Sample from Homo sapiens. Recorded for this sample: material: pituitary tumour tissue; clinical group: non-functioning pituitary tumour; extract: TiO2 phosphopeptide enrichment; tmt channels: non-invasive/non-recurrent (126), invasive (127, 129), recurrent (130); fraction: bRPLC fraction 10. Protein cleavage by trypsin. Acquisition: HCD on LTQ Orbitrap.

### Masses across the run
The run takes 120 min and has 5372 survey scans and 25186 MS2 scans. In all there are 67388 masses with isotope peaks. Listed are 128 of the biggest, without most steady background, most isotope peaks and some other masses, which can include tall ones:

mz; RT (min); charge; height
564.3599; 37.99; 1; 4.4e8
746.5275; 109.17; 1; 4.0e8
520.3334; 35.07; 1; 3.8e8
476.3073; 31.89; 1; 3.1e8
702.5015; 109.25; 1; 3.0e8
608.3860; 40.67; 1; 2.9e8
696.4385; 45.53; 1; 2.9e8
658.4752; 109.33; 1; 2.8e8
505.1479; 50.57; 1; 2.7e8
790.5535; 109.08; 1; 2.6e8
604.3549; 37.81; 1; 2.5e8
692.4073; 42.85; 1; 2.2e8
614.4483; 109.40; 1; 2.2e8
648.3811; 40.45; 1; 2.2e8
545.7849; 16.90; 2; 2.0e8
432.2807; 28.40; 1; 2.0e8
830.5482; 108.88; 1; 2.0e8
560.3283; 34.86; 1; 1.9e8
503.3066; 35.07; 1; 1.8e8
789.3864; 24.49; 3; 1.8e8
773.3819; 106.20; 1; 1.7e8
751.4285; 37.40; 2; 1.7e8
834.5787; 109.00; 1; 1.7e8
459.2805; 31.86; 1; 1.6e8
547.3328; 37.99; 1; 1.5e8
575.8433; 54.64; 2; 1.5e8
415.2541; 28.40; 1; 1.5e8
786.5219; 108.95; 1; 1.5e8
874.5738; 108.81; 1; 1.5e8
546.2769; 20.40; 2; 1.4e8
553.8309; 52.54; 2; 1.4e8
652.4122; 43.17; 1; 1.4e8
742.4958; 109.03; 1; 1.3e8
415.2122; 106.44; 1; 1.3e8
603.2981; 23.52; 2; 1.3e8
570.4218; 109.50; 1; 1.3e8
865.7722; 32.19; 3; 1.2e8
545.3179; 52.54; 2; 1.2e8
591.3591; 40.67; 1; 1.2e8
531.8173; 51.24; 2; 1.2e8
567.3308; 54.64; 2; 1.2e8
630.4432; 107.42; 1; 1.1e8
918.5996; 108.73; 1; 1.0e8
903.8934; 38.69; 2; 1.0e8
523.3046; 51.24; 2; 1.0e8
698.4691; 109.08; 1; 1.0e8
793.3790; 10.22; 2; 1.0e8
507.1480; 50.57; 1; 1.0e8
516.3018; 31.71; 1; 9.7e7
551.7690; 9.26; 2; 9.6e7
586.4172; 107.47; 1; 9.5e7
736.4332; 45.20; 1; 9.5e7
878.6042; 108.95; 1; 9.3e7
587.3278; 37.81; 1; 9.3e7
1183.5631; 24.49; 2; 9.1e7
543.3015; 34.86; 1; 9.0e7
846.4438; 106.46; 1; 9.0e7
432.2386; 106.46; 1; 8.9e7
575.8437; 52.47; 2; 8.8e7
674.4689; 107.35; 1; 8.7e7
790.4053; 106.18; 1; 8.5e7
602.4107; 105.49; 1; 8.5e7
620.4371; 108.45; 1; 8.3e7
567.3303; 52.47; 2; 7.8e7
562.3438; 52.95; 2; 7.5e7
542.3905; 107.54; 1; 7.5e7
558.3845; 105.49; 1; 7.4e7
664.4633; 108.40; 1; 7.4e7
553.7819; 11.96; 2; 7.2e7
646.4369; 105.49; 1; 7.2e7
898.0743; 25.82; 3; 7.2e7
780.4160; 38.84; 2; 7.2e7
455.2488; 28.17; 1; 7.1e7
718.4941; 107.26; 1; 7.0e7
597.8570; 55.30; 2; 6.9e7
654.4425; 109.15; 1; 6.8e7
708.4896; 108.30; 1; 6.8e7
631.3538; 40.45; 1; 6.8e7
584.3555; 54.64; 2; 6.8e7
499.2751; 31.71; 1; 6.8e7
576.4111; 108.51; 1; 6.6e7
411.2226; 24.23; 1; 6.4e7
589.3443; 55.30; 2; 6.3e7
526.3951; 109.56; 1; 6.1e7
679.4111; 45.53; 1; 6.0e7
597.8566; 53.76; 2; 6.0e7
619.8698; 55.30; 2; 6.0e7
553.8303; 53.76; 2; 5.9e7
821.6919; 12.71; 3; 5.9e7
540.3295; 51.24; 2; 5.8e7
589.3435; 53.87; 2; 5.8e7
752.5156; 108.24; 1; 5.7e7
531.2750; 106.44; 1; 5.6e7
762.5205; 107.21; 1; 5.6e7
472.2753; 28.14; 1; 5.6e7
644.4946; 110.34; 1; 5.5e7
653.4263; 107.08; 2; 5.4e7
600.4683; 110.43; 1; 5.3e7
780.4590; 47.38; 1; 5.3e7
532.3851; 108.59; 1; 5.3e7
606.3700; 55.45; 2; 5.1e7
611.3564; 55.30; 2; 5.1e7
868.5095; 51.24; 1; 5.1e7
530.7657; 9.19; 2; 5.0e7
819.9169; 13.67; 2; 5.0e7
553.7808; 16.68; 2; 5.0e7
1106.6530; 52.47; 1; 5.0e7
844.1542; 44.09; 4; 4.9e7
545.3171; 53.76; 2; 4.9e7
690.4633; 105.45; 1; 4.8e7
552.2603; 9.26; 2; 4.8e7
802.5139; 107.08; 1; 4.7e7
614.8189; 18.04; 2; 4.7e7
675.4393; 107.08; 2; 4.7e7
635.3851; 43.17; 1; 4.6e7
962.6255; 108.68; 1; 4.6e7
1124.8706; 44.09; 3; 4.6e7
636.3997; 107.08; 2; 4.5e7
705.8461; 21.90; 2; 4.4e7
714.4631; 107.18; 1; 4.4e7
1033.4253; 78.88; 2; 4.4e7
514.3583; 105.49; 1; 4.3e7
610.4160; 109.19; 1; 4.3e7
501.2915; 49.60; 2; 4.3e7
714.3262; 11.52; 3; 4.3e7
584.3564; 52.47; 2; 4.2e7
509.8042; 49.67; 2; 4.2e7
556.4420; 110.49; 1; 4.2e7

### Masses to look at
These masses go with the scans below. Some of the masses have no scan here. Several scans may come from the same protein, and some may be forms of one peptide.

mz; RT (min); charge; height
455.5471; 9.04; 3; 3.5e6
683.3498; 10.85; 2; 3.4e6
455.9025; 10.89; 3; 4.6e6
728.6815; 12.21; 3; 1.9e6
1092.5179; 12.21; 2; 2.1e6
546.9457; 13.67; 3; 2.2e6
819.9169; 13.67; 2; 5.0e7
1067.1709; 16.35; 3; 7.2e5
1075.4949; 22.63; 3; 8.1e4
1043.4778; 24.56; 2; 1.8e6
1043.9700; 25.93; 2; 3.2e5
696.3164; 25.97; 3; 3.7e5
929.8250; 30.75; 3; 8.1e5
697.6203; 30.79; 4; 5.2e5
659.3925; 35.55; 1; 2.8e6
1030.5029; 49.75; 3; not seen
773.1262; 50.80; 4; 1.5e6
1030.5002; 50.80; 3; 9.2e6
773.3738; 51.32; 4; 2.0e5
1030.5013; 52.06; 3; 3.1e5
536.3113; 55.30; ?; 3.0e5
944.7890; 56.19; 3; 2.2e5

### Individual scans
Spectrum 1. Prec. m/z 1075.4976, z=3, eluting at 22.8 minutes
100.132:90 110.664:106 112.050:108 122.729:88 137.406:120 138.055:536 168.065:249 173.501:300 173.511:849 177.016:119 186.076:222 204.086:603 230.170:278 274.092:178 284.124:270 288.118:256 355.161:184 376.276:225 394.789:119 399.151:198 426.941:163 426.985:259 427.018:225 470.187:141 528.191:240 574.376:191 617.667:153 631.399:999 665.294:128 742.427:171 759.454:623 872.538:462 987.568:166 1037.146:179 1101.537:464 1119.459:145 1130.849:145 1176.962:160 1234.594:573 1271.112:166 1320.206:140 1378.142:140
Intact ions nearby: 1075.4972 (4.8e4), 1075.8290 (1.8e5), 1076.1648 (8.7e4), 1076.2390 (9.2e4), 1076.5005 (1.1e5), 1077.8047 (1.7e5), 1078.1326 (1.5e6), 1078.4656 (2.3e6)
First choice: DPADASEAHESSSRGEAGAPGEEDIQGPTK[TMT6plex] (prob. 90%)
From: Secretogranin-1 (CHGB, P05060)
Annotation: 230.17 is cleaved tag, 284.12 is b3, 288.12 is int ASE, 355.16 is int PADA, 376.28 is y1, 399.15 is b4, 470.19 is b5, 528.19 is int PGEED, 574.38 is y3, 631.40 is y4, 742.43 is y5-17, 759.45 is y5, 872.54 is y6, 987.57 is y7, 1037.15 is y29^3, 1101.54 is y20^2, 1119.46 is b23^2, 1176.96 is b24^2, 1234.59 is y22^2, 1378.14 is y25^2

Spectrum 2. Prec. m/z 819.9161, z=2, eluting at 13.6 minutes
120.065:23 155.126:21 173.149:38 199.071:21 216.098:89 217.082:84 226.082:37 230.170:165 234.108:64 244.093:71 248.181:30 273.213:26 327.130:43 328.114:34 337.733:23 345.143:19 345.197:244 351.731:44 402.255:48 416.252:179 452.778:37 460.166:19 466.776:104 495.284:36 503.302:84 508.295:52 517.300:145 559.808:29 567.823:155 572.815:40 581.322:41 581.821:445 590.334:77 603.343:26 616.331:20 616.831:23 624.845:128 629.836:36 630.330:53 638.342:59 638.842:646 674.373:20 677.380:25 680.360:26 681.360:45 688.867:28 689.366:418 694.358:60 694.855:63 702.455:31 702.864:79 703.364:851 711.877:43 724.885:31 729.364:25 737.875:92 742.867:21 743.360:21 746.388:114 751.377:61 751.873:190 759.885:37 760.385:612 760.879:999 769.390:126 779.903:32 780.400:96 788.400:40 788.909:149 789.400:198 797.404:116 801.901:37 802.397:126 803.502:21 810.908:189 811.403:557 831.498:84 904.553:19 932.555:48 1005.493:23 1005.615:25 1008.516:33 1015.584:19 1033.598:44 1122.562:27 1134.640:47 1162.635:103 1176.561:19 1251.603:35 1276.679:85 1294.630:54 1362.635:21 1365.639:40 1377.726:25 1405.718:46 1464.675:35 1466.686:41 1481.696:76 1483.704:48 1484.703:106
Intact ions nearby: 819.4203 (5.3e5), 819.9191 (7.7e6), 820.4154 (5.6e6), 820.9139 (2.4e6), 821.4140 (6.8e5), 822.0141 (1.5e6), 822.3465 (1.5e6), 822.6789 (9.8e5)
First choice: [TMT6plex]-DK[TMT6plex]ETTENENT (prob. 99%)
From: Secretogranin-1 (CHGB, P05060)
Annotation: 120.07 is y1, 216.10 is y2-18, 217.08 is y2-17, 226.08 is int EN-18, 230.17 is cleaved tag, 234.11 is y2, 244.09 is int EN, 345.14 is y3-18, 345.20 is b1, 460.17 is y4-17, 508.30 is b5-18^2, 517.30 is b5^2, 572.82 is b6-18^2, 581.82 is b6^2, 629.84 is b7-18^2, 630.33 is b7-17^2, 638.84 is b7^2, 694.36 is b8-18^2, 694.86 is b8-17^2, 702.46 is b2, 703.36 is b8^2, 751.38 is b9-18^2, 751.87 is b9-17^2, 760.39 is b9^2, 760.88 is b9^2 13C, 803.50 is a3, 810.91 is p-18^2, 811.40 is p-17^2, 831.50 is b3, 1015.58 is b5-18, 1033.60 is b5, 1134.64 is a6, 1162.64 is b6, 1276.68 is b7, 1294.63 is y9, 1377.73 is a8, 1405.72 is b8

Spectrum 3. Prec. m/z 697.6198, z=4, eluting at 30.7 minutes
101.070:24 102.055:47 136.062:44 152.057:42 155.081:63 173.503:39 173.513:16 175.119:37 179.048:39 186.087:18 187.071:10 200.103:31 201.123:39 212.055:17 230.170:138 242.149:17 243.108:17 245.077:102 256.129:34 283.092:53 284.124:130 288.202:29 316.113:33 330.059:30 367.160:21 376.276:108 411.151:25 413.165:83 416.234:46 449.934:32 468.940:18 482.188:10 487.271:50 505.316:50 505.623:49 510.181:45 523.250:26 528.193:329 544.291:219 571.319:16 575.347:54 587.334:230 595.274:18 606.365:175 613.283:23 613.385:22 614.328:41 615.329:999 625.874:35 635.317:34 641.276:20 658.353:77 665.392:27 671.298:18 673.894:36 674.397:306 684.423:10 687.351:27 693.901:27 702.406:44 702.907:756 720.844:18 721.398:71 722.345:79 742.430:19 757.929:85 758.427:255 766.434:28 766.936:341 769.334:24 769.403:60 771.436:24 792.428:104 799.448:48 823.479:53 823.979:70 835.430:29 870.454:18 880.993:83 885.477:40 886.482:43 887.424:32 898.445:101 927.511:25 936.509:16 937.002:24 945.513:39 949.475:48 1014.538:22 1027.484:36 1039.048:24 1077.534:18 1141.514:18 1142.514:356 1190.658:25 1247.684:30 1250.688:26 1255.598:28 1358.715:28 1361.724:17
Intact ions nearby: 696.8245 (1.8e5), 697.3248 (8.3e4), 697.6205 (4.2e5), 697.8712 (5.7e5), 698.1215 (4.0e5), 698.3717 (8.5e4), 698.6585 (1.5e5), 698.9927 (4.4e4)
First choice: [TMT6plex]-GEAGAPGEEDIQGPTK[TMT6plex]ADTEK[TMT6plex] (prob. 99%)
From: Secretogranin-1 (CHGB, P05060)
Annotation: 101.07 is imm Q, 102.06 is imm E, 155.08 is int PG, 186.09 is int QG, 187.07 is int GE, 200.10 is int AGA, 230.17 is cleaved tag, 242.15 is int IQ, 245.08 is int ED, 256.13 is int GPT, 284.12 is int PGE, 316.11 is int GEE, 376.28 is y1, 413.17 is int PGEE, 416.23 is b2, 449.93 is y8^3, 468.94 is y9^3, 487.27 is b3, 505.32 is y2, 528.19 is int PGEED, 544.29 is b4, 575.35 is y6^2, 587.33 is a5, 606.37 is y3, 613.39 is int GPTK[TMT6plex], 615.33 is b5, 625.87 is y7^2, 641.28 is int PGEEDI, 665.39 is y8-18^2, 674.40 is y8^2, 693.90 is y9-18^2, 702.91 is y9^2, 721.40 is y4, 742.43 is int PTK[TMT6plex]AD, 757.93 is y10-18^2, 758.43 is y10-17^2, 766.94 is y10^2, 769.40 is b7, 792.43 is y5, 823.48 is y11^2, 823.98 is y11^2 13C, 870.45 is a8, 880.99 is y12^2, 898.45 is b8, 936.51 is y13-18^2, 937.00 is y13-17^2, 945.51 is y13^2, 1027.48 is b9, 1142.51 is b10, 1255.60 is b11

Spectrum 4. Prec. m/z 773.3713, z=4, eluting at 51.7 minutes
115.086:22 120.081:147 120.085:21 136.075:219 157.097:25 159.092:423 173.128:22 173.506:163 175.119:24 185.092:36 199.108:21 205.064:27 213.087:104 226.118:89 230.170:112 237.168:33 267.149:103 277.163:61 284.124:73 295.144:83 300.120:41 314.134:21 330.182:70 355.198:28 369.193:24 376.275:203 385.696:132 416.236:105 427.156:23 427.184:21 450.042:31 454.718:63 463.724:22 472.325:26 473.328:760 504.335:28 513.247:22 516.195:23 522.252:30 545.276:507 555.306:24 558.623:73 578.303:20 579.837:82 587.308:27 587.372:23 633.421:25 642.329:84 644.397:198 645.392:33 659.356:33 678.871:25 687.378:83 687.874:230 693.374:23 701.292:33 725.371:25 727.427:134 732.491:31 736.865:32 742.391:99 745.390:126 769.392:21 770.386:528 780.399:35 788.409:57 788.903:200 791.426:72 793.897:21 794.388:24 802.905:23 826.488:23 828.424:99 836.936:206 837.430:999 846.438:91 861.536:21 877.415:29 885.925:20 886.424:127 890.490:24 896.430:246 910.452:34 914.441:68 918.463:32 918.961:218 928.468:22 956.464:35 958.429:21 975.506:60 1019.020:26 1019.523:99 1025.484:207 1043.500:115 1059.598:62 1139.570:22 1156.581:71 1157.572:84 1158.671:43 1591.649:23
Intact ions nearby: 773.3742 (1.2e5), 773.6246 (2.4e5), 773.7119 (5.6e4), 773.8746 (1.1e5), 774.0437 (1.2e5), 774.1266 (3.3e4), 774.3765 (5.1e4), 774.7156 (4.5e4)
First choice: [TMT6plex]-ADEPQWSLYPSDSQ[Deamidated]VS[Phospho]EEVK[TMT6plex]TR (prob. 90%)
From: Secretogranin-1 (CHGB, P05060)
Annotation: 136.08 is imm Y, 157.10 is int PS-28, 159.09 is imm W, 175.12 is y1, 185.09 is int PS, 226.12 is int PQ, 230.17 is cleaved tag, 300.12 is int PSD, 416.24 is b2, 516.20 is int PSDSQ[Deamidated], 545.28 is b3, 579.84 is y8-98^2, 633.42 is y3, 642.33 is b4, 687.87 is y10-98^2, 732.49 is y4, 736.87 is y10^2, 742.39 is a5, 745.39 is y11-98^2, 770.39 is b5, 788.90 is y12-98^2, 837.43 is y13-98^2, 861.54 is y5, 877.42 is y13-18^2, 886.42 is y13^2, 918.96 is y14-98^2, 928.47 is a6, 956.46 is b6, 975.51 is y15-98^2, 1019.02 is y16-98^2, 1025.48 is b7-18, 1043.50 is b7, 1059.60 is y7-98, 1156.58 is b8, 1157.57 is y7, 1158.67 is y8-98

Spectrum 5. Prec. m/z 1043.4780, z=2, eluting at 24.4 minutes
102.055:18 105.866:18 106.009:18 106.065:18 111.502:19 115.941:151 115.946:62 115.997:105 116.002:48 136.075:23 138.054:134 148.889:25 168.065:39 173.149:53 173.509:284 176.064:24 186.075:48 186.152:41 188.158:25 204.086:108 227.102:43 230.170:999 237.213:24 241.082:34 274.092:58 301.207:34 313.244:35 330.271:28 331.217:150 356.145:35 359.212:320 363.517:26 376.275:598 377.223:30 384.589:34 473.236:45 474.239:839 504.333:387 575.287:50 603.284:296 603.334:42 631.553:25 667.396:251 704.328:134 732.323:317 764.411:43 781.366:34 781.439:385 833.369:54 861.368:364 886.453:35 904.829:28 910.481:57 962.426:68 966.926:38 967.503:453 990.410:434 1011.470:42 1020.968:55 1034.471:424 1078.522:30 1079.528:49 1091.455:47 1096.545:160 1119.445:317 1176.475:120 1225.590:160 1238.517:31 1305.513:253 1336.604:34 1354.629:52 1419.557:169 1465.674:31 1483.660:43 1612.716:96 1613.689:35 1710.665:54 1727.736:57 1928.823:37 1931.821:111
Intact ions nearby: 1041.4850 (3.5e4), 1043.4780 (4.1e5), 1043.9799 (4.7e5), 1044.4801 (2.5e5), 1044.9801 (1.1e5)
First choice: [TMT6plex]-EDEEEEEGENYQK[TMT6plex] (prob. 99%)
From: Secretogranin-1 (CHGB, P05060)
Annotation: 102.06 is imm E, 136.08 is imm Y, 230.17 is cleaved tag, 331.22 is a1, 359.21 is b1, 376.28 is y1, 474.24 is b2, 504.33 is y2, 575.29 is a3, 603.28 is b3, 667.40 is y3, 704.33 is a4, 732.32 is b4, 764.41 is y4-17, 781.44 is y4, 833.37 is a5, 861.37 is b5, 910.48 is y5, 967.50 is y6, 990.41 is b6, 1034.47 is p-18^2, 1079.53 is y7-17, 1091.46 is a7, 1096.55 is y7, 1119.45 is b7, 1176.48 is b8, 1225.59 is y8, 1305.51 is b9, 1354.63 is y9, 1419.56 is b10, 1465.67 is y10-18, 1483.66 is y10, 1612.72 is y11, 1710.67 is b12, 1727.74 is y12

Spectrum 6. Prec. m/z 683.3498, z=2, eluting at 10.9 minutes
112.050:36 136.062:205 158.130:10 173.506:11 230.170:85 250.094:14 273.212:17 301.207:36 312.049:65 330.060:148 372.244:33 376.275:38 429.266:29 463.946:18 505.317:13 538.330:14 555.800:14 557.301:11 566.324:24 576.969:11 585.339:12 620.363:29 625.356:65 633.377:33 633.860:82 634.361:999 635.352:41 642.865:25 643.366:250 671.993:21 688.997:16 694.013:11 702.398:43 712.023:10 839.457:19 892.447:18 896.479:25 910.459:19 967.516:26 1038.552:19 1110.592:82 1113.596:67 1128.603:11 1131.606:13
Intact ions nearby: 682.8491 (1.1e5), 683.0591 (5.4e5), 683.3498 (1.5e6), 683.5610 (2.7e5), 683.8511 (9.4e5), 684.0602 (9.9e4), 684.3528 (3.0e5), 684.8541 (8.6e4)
First choice: [TMT6plex]-AAGHS[Phospho]QEK[TMT6plex] (prob. 99%)
From: Secretogranin-1 (CHGB, P05060)
Annotation: 230.17 is cleaved tag, 273.21 is a1, 301.21 is b1, 372.24 is b2, 376.28 is y1, 429.27 is b3, 505.32 is y2, 538.33 is a4, 566.32 is b4, 633.38 is y3, 634.36 is p-98^2, 635.35 is b5-98, 702.40 is y4-98, 839.46 is y5-98, 892.45 is b7-98, 896.48 is y6-98, 967.52 is y7-98

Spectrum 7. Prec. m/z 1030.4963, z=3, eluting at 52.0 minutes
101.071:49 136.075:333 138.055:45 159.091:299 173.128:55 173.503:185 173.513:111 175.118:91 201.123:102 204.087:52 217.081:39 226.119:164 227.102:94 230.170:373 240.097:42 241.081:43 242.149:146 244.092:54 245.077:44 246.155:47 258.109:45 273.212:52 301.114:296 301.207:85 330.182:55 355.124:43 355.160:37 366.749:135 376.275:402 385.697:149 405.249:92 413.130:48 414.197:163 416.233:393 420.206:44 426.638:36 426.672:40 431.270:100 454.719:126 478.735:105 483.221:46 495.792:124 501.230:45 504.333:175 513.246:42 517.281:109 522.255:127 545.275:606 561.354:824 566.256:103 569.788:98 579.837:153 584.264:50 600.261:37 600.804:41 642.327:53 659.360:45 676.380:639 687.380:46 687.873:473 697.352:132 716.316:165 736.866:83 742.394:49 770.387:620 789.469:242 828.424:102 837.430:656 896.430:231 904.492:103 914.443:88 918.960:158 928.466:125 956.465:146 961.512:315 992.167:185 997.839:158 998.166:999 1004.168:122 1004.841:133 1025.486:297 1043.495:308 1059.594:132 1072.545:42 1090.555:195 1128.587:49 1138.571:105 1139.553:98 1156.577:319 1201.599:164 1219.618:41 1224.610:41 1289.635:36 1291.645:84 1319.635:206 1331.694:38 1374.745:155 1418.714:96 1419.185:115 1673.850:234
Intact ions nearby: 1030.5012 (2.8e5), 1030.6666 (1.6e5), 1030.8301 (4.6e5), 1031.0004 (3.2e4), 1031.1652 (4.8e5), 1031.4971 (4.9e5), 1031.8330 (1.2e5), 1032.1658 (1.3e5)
Compared with scan 4, this peptide measures about 0.99 Da lighter. Shared peaks include scan 4's b2, b3, b4, b5, b6, b7, b8 and y1.
First choice: [TMT6plex]-ADEPQWSLYPSDSQVS[Phospho]EEVK[TMT6plex]TR (prob. 95%)
From: Secretogranin-1 (CHGB, P05060)
Annotation: 101.07 is imm Q, 136.08 is imm Y, 159.09 is imm W, 175.12 is y1, 230.17 is cleaved tag, 273.21 is a1, 301.21 is b1, 355.16 is int EPQ, 366.75 is y4^2, 416.23 is b2, 431.27 is y5^2, 495.79 is y6^2, 517.28 is a3, 545.28 is b3, 579.84 is y8-98^2, 642.33 is b4, 687.38 is y10-98^2, 742.39 is a5, 770.39 is b5, 928.47 is a6, 956.47 is b6, 997.84 is p-98^3, 1025.49 is b7-18, 1043.50 is b7, 1059.59 is y7-98, 1128.59 is a8, 1138.57 is b8-18, 1139.55 is b8-17, 1156.58 is b8, 1291.65 is a9, 1319.64 is b9

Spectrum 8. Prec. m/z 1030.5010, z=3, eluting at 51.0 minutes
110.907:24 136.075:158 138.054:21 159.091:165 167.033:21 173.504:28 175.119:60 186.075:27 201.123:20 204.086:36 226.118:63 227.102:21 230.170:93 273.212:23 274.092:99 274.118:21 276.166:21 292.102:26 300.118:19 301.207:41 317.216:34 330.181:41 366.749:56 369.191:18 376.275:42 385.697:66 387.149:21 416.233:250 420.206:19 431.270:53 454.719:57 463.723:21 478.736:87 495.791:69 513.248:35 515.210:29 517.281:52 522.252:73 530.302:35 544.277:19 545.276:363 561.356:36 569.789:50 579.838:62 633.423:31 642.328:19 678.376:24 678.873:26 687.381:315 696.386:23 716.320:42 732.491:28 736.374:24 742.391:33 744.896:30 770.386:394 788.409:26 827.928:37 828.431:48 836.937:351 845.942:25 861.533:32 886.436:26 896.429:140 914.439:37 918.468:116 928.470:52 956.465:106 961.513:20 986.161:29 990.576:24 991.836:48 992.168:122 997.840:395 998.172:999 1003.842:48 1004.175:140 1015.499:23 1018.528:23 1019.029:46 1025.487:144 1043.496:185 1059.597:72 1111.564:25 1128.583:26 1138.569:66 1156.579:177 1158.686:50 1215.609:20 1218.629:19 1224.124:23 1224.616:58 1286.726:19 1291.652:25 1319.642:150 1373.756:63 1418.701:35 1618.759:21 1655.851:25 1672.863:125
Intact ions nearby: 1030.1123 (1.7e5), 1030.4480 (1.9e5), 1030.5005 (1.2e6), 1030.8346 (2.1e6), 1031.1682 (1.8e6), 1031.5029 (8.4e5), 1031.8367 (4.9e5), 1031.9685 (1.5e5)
The same precursor as scan 7. Shared peaks include that scan's b6, b7, b8, b9, y1, y4^2, y5^2 and y6^2.
First choice: [TMT6plex]-ADEPQWSLYPSDSQVS[Phospho]EEVK[TMT6plex]TR (prob. 99%)
From: Secretogranin-1 (CHGB, P05060)
Annotation: 136.08 is imm Y, 159.09 is imm W, 175.12 is y1, 201.12 is int SL, 226.12 is int PQ, 227.10 is int EP, 230.17 is cleaved tag, 273.21 is a1, 274.12 is int WS, 276.17 is y2, 300.12 is int PSD, 301.21 is b1, 317.22 is y3^2, 366.75 is y4^2, 387.15 is int PSDS, 416.23 is b2, 431.27 is y5^2, 495.79 is y6^2, 515.21 is int PSDSQ, 517.28 is a3, 530.30 is y7-98^2, 545.28 is b3, 579.84 is y8-98^2, 633.42 is y3, 642.33 is b4, 687.38 is y10-98^2, 732.49 is y4, 736.37 is y10^2, 742.39 is a5, 744.90 is y11-98^2, 770.39 is b5, 788.41 is y12-98^2, 836.94 is y13-98^2, 861.53 is y5, 918.47 is y14-98^2, 928.47 is a6, 956.47 is b6, 990.58 is y6, 997.84 is p-98^3, 998.17 is p-98^3 13C, 1015.50 is a7, 1018.53 is y16-98^2, 1019.03 is y16-98^2 13C, 1025.49 is b7-18, 1043.50 is b7, 1059.60 is y7-98, 1111.56 is y17-98^2, 1128.58 is a8, 1138.57 is b8-18, 1156.58 is b8, 1224.12 is y19-98^2, 1224.62 is y19-98^2 13C, 1286.73 is y9-98, 1291.65 is a9, 1319.64 is b9, 1373.76 is y10-98, 1618.76 is b12, 1672.86 is y13-98

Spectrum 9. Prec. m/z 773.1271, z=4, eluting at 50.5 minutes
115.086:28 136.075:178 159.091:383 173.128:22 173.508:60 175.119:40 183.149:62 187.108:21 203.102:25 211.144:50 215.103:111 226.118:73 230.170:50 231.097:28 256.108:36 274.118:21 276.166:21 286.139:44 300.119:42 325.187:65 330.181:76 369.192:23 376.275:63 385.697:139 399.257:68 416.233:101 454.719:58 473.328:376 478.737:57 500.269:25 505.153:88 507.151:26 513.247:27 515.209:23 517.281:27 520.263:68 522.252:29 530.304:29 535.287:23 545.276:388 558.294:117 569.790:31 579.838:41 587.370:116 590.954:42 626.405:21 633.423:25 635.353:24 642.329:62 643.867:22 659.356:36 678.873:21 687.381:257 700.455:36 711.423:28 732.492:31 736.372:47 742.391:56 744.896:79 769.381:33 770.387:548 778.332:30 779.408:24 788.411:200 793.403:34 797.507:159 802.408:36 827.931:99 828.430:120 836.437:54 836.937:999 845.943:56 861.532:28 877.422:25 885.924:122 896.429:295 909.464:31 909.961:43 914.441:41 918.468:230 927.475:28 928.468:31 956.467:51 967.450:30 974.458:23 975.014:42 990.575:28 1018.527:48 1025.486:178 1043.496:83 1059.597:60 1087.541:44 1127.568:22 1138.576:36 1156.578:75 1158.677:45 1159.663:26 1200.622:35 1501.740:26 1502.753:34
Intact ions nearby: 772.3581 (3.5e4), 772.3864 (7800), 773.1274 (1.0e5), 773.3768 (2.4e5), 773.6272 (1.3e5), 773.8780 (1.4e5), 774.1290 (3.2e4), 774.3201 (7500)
Same neutral mass as scan 8, at another charge. Recurring here: scan 8's b8, y1, y2, y3, y4, y5, y6 and y10^2.
First choice: [TMT6plex]-ADEPQWSLYPSDSQVS[Phospho]EEVK[TMT6plex]TR (prob. 99%)
From: Secretogranin-1 (CHGB, P05060)
Annotation: 136.08 is imm Y, 159.09 is imm W, 175.12 is y1, 226.12 is int PQ, 230.17 is cleaved tag, 256.11 is int WS-18, 274.12 is int WS, 276.17 is y2, 300.12 is int PSD, 416.23 is b2, 515.21 is int PSDSQ, 517.28 is a3, 530.30 is y7-98^2, 545.28 is b3, 579.84 is y8-98^2, 590.95 is y13^3, 633.42 is y3, 642.33 is b4, 643.87 is y9-98^2, 687.38 is y10-98^2, 732.49 is y4, 736.37 is y10^2, 742.39 is a5, 744.90 is y11-98^2, 770.39 is b5, 788.41 is y12-98^2, 836.94 is y13-98^2, 861.53 is y5, 885.92 is y13^2, 918.47 is y14-98^2, 928.47 is a6, 956.47 is b6, 967.45 is y14^2, 975.01 is y15-98^2, 990.58 is y6, 1018.53 is y16-98^2, 1025.49 is b7-18, 1043.50 is b7, 1059.60 is y7-98, 1138.58 is b8-18, 1156.58 is b8, 1158.68 is y8-98

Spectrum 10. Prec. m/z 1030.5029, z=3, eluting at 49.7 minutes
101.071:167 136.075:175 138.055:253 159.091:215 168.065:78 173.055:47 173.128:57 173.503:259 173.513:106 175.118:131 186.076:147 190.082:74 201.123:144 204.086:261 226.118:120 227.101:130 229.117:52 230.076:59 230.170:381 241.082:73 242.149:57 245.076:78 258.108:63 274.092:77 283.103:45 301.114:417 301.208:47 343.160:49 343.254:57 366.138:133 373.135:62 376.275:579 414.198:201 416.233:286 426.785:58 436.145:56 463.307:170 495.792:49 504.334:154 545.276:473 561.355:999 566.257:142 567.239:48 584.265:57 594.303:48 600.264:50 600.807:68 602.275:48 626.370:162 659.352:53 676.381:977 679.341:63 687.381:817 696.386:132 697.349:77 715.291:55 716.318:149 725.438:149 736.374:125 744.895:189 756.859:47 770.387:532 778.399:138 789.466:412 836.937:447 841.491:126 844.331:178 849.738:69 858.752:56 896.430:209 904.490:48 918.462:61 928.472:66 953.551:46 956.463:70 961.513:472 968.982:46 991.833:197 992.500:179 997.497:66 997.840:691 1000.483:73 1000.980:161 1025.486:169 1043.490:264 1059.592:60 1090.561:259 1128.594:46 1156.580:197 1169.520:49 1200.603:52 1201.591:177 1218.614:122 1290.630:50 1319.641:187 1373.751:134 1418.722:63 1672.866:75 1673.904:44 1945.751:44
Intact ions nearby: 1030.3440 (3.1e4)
Same precursor as scan 8. Shared peaks include that scan's b5, b6, b7, b8, b9, y1, y6^2 and y10^2.
First choice: [TMT6plex]-ADEPQWSLYPSDSQVS[Phospho]EEVK[TMT6plex]TR (prob. 75%); else [TMT6plex]-ADEPQWSLYPSDSQVSEEVK[TMT6plex]T[Phospho]R (prob. 15%); else [TMT6plex]-ADEPQWSLYPSDS[Phospho]QVSEEVK[TMT6plex]TR (prob. 5%)
The peaks do not settle the modification site.
From: Secretogranin-1 (CHGB, P05060)
Annotation, taking the likeliest candidate: 101.07 is imm Q, 136.08 is imm Y, 159.09 is imm W, 175.12 is y1, 230.17 is cleaved tag, 301.21 is b1, 416.23 is b2, 495.79 is y6^2, 545.28 is b3, 687.38 is y10-98^2, 736.37 is y10^2, 744.90 is y11-98^2, 770.39 is b5, 836.94 is y13-98^2, 918.46 is y14-98^2, 928.47 is a6, 956.46 is b6, 997.84 is p-98^3, 1025.49 is b7-18, 1043.49 is b7, 1059.59 is y7-98, 1156.58 is b8, 1319.64 is b9, 1373.75 is y10-98, 1672.87 is y13-98

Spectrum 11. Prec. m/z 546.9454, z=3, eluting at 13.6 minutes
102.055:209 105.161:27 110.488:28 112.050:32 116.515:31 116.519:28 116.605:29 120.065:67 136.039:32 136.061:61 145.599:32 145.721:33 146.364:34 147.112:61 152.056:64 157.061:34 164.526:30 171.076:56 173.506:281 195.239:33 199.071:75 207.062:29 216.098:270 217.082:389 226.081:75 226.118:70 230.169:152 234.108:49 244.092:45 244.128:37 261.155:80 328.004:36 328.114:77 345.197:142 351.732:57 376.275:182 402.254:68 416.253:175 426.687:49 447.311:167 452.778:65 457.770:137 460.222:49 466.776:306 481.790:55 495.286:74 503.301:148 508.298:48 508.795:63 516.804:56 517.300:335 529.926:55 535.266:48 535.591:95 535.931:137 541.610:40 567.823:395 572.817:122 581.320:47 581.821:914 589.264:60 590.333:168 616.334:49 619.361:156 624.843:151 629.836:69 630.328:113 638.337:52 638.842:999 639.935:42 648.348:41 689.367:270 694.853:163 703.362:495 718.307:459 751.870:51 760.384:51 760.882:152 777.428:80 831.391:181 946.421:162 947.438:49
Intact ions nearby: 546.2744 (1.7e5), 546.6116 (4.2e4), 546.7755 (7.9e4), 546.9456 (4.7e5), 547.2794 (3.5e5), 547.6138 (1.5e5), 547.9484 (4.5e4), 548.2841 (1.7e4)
Same neutral mass as scan 2, in a different charge state and at about the same time. Recurring here: that scan's b1, b5^2, b6^2, b7^2, b8^2, b9^2, y1 and y2.
First choice: [TMT6plex]-DK[TMT6plex]ETTENENT (prob. 99%)
From: Secretogranin-1 (CHGB, P05060)
Annotation: 102.06 is y1-18, 120.07 is y1, 216.10 is y2-18, 217.08 is y2-17, 226.08 is int EN-18, 230.17 is cleaved tag, 234.11 is y2, 244.09 is int EN, 345.20 is b1, 351.73 is b2^2, 416.25 is b3^2, 457.77 is b4-18^2, 466.78 is b4^2, 508.30 is b5-18^2, 517.30 is b5^2, 572.82 is b6-18^2, 581.82 is b6^2, 629.84 is b7-18^2, 630.33 is b7-17^2, 638.84 is b7^2, 694.85 is b8-17^2, 703.36 is b8^2, 751.87 is b9-17^2, 760.38 is b9^2

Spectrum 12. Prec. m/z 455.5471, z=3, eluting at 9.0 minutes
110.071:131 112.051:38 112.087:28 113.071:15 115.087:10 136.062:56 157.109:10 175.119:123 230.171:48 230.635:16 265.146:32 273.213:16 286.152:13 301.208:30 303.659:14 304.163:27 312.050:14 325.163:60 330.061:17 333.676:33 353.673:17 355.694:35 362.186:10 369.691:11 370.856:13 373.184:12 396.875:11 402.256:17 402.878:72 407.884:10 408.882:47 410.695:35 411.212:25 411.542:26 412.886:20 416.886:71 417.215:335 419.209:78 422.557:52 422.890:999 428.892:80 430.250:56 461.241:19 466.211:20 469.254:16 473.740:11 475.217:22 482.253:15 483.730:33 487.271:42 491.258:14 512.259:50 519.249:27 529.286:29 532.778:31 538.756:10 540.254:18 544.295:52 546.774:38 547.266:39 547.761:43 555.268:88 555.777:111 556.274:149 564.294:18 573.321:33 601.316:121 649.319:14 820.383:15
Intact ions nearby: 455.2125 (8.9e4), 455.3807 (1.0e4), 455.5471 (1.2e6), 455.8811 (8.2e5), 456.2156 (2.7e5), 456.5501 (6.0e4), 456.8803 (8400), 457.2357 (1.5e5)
First choice: [TMT6plex]-AEGGGHS[Phospho]RER (prob. 99%)
From: Secretogranin-1 (CHGB, P05060)
Annotation: 110.07 is imm H, 112.09 is imm R-17, 157.11 is y1-18, 175.12 is y1, 230.17 is cleaved tag, 230.64 is y3^2, 265.15 is y4-98^2, 273.21 is a1, 286.15 is y2-18, 301.21 is b1, 304.16 is y2, 333.68 is y5-98^2, 362.19 is y6-98^2, 369.69 is b6^2, 402.26 is a2, 419.21 is y8-98^2, 422.89 is p-98^3, 430.25 is b2, 482.25 is b8-98^2, 483.73 is y9-98^2, 487.27 is b3, 529.29 is y4-98, 544.30 is b4, 546.77 is b9-98^2, 573.32 is a5, 601.32 is b5

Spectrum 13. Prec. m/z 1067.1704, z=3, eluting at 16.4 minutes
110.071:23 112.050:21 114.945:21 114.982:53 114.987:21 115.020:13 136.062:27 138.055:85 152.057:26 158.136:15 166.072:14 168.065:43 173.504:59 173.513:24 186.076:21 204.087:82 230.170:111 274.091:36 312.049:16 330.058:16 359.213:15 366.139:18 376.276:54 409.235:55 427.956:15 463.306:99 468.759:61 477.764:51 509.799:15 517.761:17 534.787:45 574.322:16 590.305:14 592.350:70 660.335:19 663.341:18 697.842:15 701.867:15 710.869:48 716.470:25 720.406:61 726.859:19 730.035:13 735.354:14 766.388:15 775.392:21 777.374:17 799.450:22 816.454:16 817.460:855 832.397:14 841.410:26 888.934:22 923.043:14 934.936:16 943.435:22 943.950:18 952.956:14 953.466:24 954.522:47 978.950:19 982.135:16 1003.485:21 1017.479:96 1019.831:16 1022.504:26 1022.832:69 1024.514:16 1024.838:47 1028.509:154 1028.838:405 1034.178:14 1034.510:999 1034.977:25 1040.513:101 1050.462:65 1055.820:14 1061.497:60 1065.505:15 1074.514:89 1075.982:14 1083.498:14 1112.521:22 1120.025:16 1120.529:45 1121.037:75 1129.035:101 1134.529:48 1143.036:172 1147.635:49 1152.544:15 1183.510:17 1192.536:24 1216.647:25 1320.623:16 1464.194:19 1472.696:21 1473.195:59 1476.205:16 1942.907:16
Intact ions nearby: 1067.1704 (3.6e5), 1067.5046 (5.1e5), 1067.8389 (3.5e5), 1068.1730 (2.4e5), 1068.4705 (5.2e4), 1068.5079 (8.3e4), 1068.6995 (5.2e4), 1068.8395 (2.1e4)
First choice: [TMT6plex]-EK[TMT6plex]SSQESGEETGS[Phospho]QENHPQESK[TMT6plex] (prob. 60%); else [TMT6plex]-EK[TMT6plex]SSQES[Phospho]GEETGSQENHPQESK[TMT6plex] (prob. 20%); else [TMT6plex]-EK[TMT6plex]SSQESGEET[Phospho]GSQENHPQESK[TMT6plex] (prob. 15%)
The peaks do not settle the modification site.
From: Secretogranin-1 (CHGB, P05060)
Annotation, taking the likeliest candidate: 110.07 is imm H, 230.17 is cleaved tag, 359.21 is b1, 376.28 is y1, 409.24 is y5^2, 463.31 is y2, 468.76 is y6-18^2, 477.76 is y6^2, 509.80 is b5^2, 534.79 is y7^2, 574.32 is b6^2, 590.31 is y8-18^2, 592.35 is y3, 663.34 is y9^2, 697.84 is y10-98^2, 701.87 is b9-18^2, 710.87 is b9^2, 716.47 is b2, 720.41 is y4, 766.39 is b10-18^2, 775.39 is b10^2, 799.45 is y5-18, 817.46 is y5, 841.41 is y13-98^2, 888.93 is b13-98^2, 952.96 is b14-98^2, 953.47 is b14-98^2 13C, 954.52 is y6, 1017.48 is b15-98^2, 1034.51 is p-98^3, 1061.50 is p-17^3, 1074.51 is b16-98^2, 1143.04 is b17-98^2, 1147.64 is b6, 1183.51 is b17-17^2, 1216.65 is b7-18

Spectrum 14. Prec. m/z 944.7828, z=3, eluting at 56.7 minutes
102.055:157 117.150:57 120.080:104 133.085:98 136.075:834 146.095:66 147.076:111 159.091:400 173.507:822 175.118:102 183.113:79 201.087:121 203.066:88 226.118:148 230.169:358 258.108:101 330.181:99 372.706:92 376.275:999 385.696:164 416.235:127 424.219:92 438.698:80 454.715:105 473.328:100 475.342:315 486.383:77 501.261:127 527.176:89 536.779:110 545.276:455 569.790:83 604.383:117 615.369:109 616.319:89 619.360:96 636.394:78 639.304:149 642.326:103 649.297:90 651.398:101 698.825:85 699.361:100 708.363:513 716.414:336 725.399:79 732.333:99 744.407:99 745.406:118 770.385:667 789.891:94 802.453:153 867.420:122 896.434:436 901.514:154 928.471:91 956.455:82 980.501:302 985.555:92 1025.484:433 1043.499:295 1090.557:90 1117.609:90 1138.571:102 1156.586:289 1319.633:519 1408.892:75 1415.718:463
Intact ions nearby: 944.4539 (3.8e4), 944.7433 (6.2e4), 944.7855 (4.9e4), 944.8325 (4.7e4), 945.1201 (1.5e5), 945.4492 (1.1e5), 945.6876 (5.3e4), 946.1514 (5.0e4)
Against scan 7, this peptide measures about 257.14 Da lighter. Recurring here: scan 7's b2, b3, b4, b5, b6, b7, b8 and b9.
First choice: [TMT6plex]-ADEPQWSLYPSDSQVS[Phospho]EEVK[TMT6plex] (prob. 99%)
From: Secretogranin-1 (CHGB, P05060)
Annotation: 102.06 is imm E, 136.08 is imm Y, 159.09 is imm W, 203.07 is int SD, 226.12 is int PQ, 230.17 is cleaved tag, 376.28 is y1, 416.24 is b2, 475.34 is y2, 545.28 is b3, 604.38 is y3, 616.32 is y9-98^2, 642.33 is b4, 708.36 is y11-98^2, 770.39 is b5, 789.89 is y12-98^2, 802.45 is y5-98, 901.51 is y6-98, 928.47 is a6, 956.46 is b6, 1025.48 is b7-18, 1043.50 is b7, 1138.57 is b8-18, 1156.59 is b8, 1319.63 is b9, 1415.72 is y11-98

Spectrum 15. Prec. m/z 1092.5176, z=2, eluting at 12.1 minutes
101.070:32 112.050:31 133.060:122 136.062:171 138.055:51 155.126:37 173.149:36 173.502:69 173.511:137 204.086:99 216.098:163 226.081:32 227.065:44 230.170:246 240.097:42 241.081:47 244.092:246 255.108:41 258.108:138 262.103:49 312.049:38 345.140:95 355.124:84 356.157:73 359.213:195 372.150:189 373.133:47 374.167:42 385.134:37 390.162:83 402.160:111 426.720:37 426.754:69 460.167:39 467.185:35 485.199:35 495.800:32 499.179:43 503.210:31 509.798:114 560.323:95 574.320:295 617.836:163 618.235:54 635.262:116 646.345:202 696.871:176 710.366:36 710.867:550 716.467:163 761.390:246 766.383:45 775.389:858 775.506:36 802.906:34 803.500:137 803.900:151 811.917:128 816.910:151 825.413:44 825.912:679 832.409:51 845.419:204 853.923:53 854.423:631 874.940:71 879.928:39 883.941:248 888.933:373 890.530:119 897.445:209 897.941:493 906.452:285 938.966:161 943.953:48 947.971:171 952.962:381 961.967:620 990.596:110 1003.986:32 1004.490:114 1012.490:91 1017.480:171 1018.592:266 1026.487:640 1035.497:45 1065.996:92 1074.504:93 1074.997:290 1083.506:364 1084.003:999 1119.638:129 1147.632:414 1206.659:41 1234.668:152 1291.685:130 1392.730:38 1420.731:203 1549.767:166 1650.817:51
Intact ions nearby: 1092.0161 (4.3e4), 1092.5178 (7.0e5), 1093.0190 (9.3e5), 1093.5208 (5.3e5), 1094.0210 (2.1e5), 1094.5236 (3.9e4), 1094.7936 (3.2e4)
First choice: [TMT6plex]-EK[TMT6plex]SSQESGEETGSQEN (prob. 99%)
From: Secretogranin-1 (CHGB, P05060)
Annotation: 101.07 is imm Q, 133.06 is y1, 216.10 is int SQ, 230.17 is cleaved tag, 240.10 is int QE-18, 244.09 is y2-18, 258.11 is int QE, 262.10 is y2, 345.14 is int SQE, 359.21 is b1, 372.15 is y3-18, 373.13 is y3-17, 374.17 is int TGSQ, 390.16 is y3, 402.16 is int QESG, 460.17 is y4-17, 618.24 is y6-17, 635.26 is y6, 646.35 is b8^2, 710.87 is b9^2, 716.47 is b2, 766.38 is b10-18^2, 775.39 is b10^2, 775.51 is a3, 803.50 is b3, 816.91 is b11-18^2, 825.91 is b11^2, 845.42 is b12-18^2, 854.42 is b12^2, 888.93 is b13-18^2, 890.53 is b4, 897.94 is b13^2, 952.96 is b14-18^2, 961.97 is b14^2, 990.60 is a5, 1017.48 is b15-18^2, 1018.59 is b5, 1026.49 is b15^2, 1083.51 is p-18^2, 1084.00 is p-17^2, 1119.64 is a6, 1147.63 is b6, 1234.67 is b7, 1291.69 is b8, 1392.73 is a9, 1420.73 is b9, 1549.77 is b10, 1650.82 is b11

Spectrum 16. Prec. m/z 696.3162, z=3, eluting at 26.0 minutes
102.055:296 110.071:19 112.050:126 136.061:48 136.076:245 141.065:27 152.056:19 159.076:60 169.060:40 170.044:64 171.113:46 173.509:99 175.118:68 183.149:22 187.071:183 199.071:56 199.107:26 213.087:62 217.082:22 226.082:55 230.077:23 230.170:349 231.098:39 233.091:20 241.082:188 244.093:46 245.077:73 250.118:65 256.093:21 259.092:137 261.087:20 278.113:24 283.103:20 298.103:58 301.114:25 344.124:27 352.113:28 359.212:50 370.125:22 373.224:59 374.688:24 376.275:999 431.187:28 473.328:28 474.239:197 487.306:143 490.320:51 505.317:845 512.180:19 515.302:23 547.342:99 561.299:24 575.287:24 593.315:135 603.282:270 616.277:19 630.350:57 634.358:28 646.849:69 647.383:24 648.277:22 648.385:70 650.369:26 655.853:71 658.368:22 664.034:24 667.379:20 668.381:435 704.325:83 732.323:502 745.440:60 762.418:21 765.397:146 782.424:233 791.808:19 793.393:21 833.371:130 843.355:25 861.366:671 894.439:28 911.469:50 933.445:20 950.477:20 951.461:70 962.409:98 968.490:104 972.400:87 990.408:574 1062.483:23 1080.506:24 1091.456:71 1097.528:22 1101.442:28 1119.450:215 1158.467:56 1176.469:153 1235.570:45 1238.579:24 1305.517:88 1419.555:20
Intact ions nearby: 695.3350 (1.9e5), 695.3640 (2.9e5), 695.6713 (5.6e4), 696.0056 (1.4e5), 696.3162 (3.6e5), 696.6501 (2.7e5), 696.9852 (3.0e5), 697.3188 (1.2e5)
Against scan 5, the neutral mass is about 0.99 Da heavier. The peaks in common include that scan's b4, b5, b6, b7, b8, b9, b10 and y1. Shifted by that mass: that scan's y2 to 505.32, y3 to 668.38, y4 to 782.42, y5 to 911.47, y6 to 968.49.
First choice: [TMT6plex]-EDEEEEEGENYQ[Deamidated]K[TMT6plex] (prob. 99%)
From: Secretogranin-1 (CHGB, P05060)
Annotation: 102.06 is imm E, 136.08 is imm Y, 159.08 is int EG-28, 169.06 is int EG-18, 187.07 is int EG, 217.08 is int DE-28, 226.08 is int EN-18, 230.17 is cleaved tag, 231.10 is int EE-28, 241.08 is int EE-18, 244.09 is int EN, 245.08 is int DE, 250.12 is int NY-28, 259.09 is int EE, 278.11 is int NY, 283.10 is int GEN-18, 301.11 is int GEN, 359.21 is b1, 376.28 is y1, 474.24 is b2, 487.31 is y2-18, 505.32 is y2, 575.29 is a3, 603.28 is b3, 650.37 is y3-18, 668.38 is y3, 704.33 is a4, 732.32 is b4, 765.40 is y4-17, 782.42 is y4, 833.37 is a5, 843.36 is b5-18, 861.37 is b5, 894.44 is y5-17, 911.47 is y5, 950.48 is y6-18, 951.46 is y6-17, 962.41 is a6, 968.49 is y6, 972.40 is b6-18, 990.41 is b6, 1080.51 is y7-17, 1091.46 is a7, 1097.53 is y7, 1101.44 is b7-18, 1119.45 is b7, 1158.47 is b8-18, 1176.47 is b8, 1305.52 is b9, 1419.56 is b10

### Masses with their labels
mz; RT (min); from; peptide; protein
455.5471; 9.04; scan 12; [TMT6plex]-AEGGGHS[Phospho]RER; CHGB
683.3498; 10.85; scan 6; [TMT6plex]-AAGHS[Phospho]QEK[TMT6plex]; CHGB
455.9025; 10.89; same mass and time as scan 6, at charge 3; [TMT6plex]-AAGHS[Phospho]QEK[TMT6plex]; CHGB
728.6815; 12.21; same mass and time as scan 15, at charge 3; [TMT6plex]-EK[TMT6plex]SSQESGEETGSQEN; CHGB
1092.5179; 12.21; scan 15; [TMT6plex]-EK[TMT6plex]SSQESGEETGSQEN; CHGB
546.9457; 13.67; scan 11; [TMT6plex]-DK[TMT6plex]ETTENENT; CHGB
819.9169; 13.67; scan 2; [TMT6plex]-DK[TMT6plex]ETTENENT; CHGB
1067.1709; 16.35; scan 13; [TMT6plex]-EK[TMT6plex]SSQESGEETGS[Phospho]QENHPQESK[TMT6plex] (site uncertain); CHGB
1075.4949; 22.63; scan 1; DPADASEAHESSSRGEAGAPGEEDIQGPTK[TMT6plex]; CHGB
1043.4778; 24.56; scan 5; [TMT6plex]-EDEEEEEGENYQK[TMT6plex]; CHGB
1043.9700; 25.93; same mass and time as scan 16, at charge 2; [TMT6plex]-EDEEEEEGENYQ[Deamidated]K[TMT6plex]; CHGB
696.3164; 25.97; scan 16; [TMT6plex]-EDEEEEEGENYQ[Deamidated]K[TMT6plex]; CHGB
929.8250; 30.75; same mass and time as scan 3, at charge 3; [TMT6plex]-GEAGAPGEEDIQGPTK[TMT6plex]ADTEK[TMT6plex]; CHGB
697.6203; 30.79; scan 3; [TMT6plex]-GEAGAPGEEDIQGPTK[TMT6plex]ADTEK[TMT6plex]; CHGB
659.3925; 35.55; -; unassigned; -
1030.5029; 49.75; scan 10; [TMT6plex]-ADEPQWSLYPSDSQVS[Phospho]EEVK[TMT6plex]TR (site uncertain); CHGB
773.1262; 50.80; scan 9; [TMT6plex]-ADEPQWSLYPSDSQVS[Phospho]EEVK[TMT6plex]TR; CHGB
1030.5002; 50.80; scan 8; [TMT6plex]-ADEPQWSLYPSDSQVS[Phospho]EEVK[TMT6plex]TR; CHGB
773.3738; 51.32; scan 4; [TMT6plex]-ADEPQWSLYPSDSQ[Deamidated]VS[Phospho]EEVK[TMT6plex]TR; CHGB
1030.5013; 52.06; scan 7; [TMT6plex]-ADEPQWSLYPSDSQVS[Phospho]EEVK[TMT6plex]TR; CHGB
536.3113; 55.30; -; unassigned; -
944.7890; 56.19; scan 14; [TMT6plex]-ADEPQWSLYPSDSQVS[Phospho]EEVK[TMT6plex]; CHGB

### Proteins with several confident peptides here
- Scans 1, 2, 3, 4, 5, 6, 7, 8, 9, 10, 11, 12, 13, 14, 15 and 16: 10 peptides of Secretogranin-1 (CHGB, P05060). These scans cover residues 70-79, 88-122, 124-155, 163-175, 221-228 and 233-254 of its 677 residues.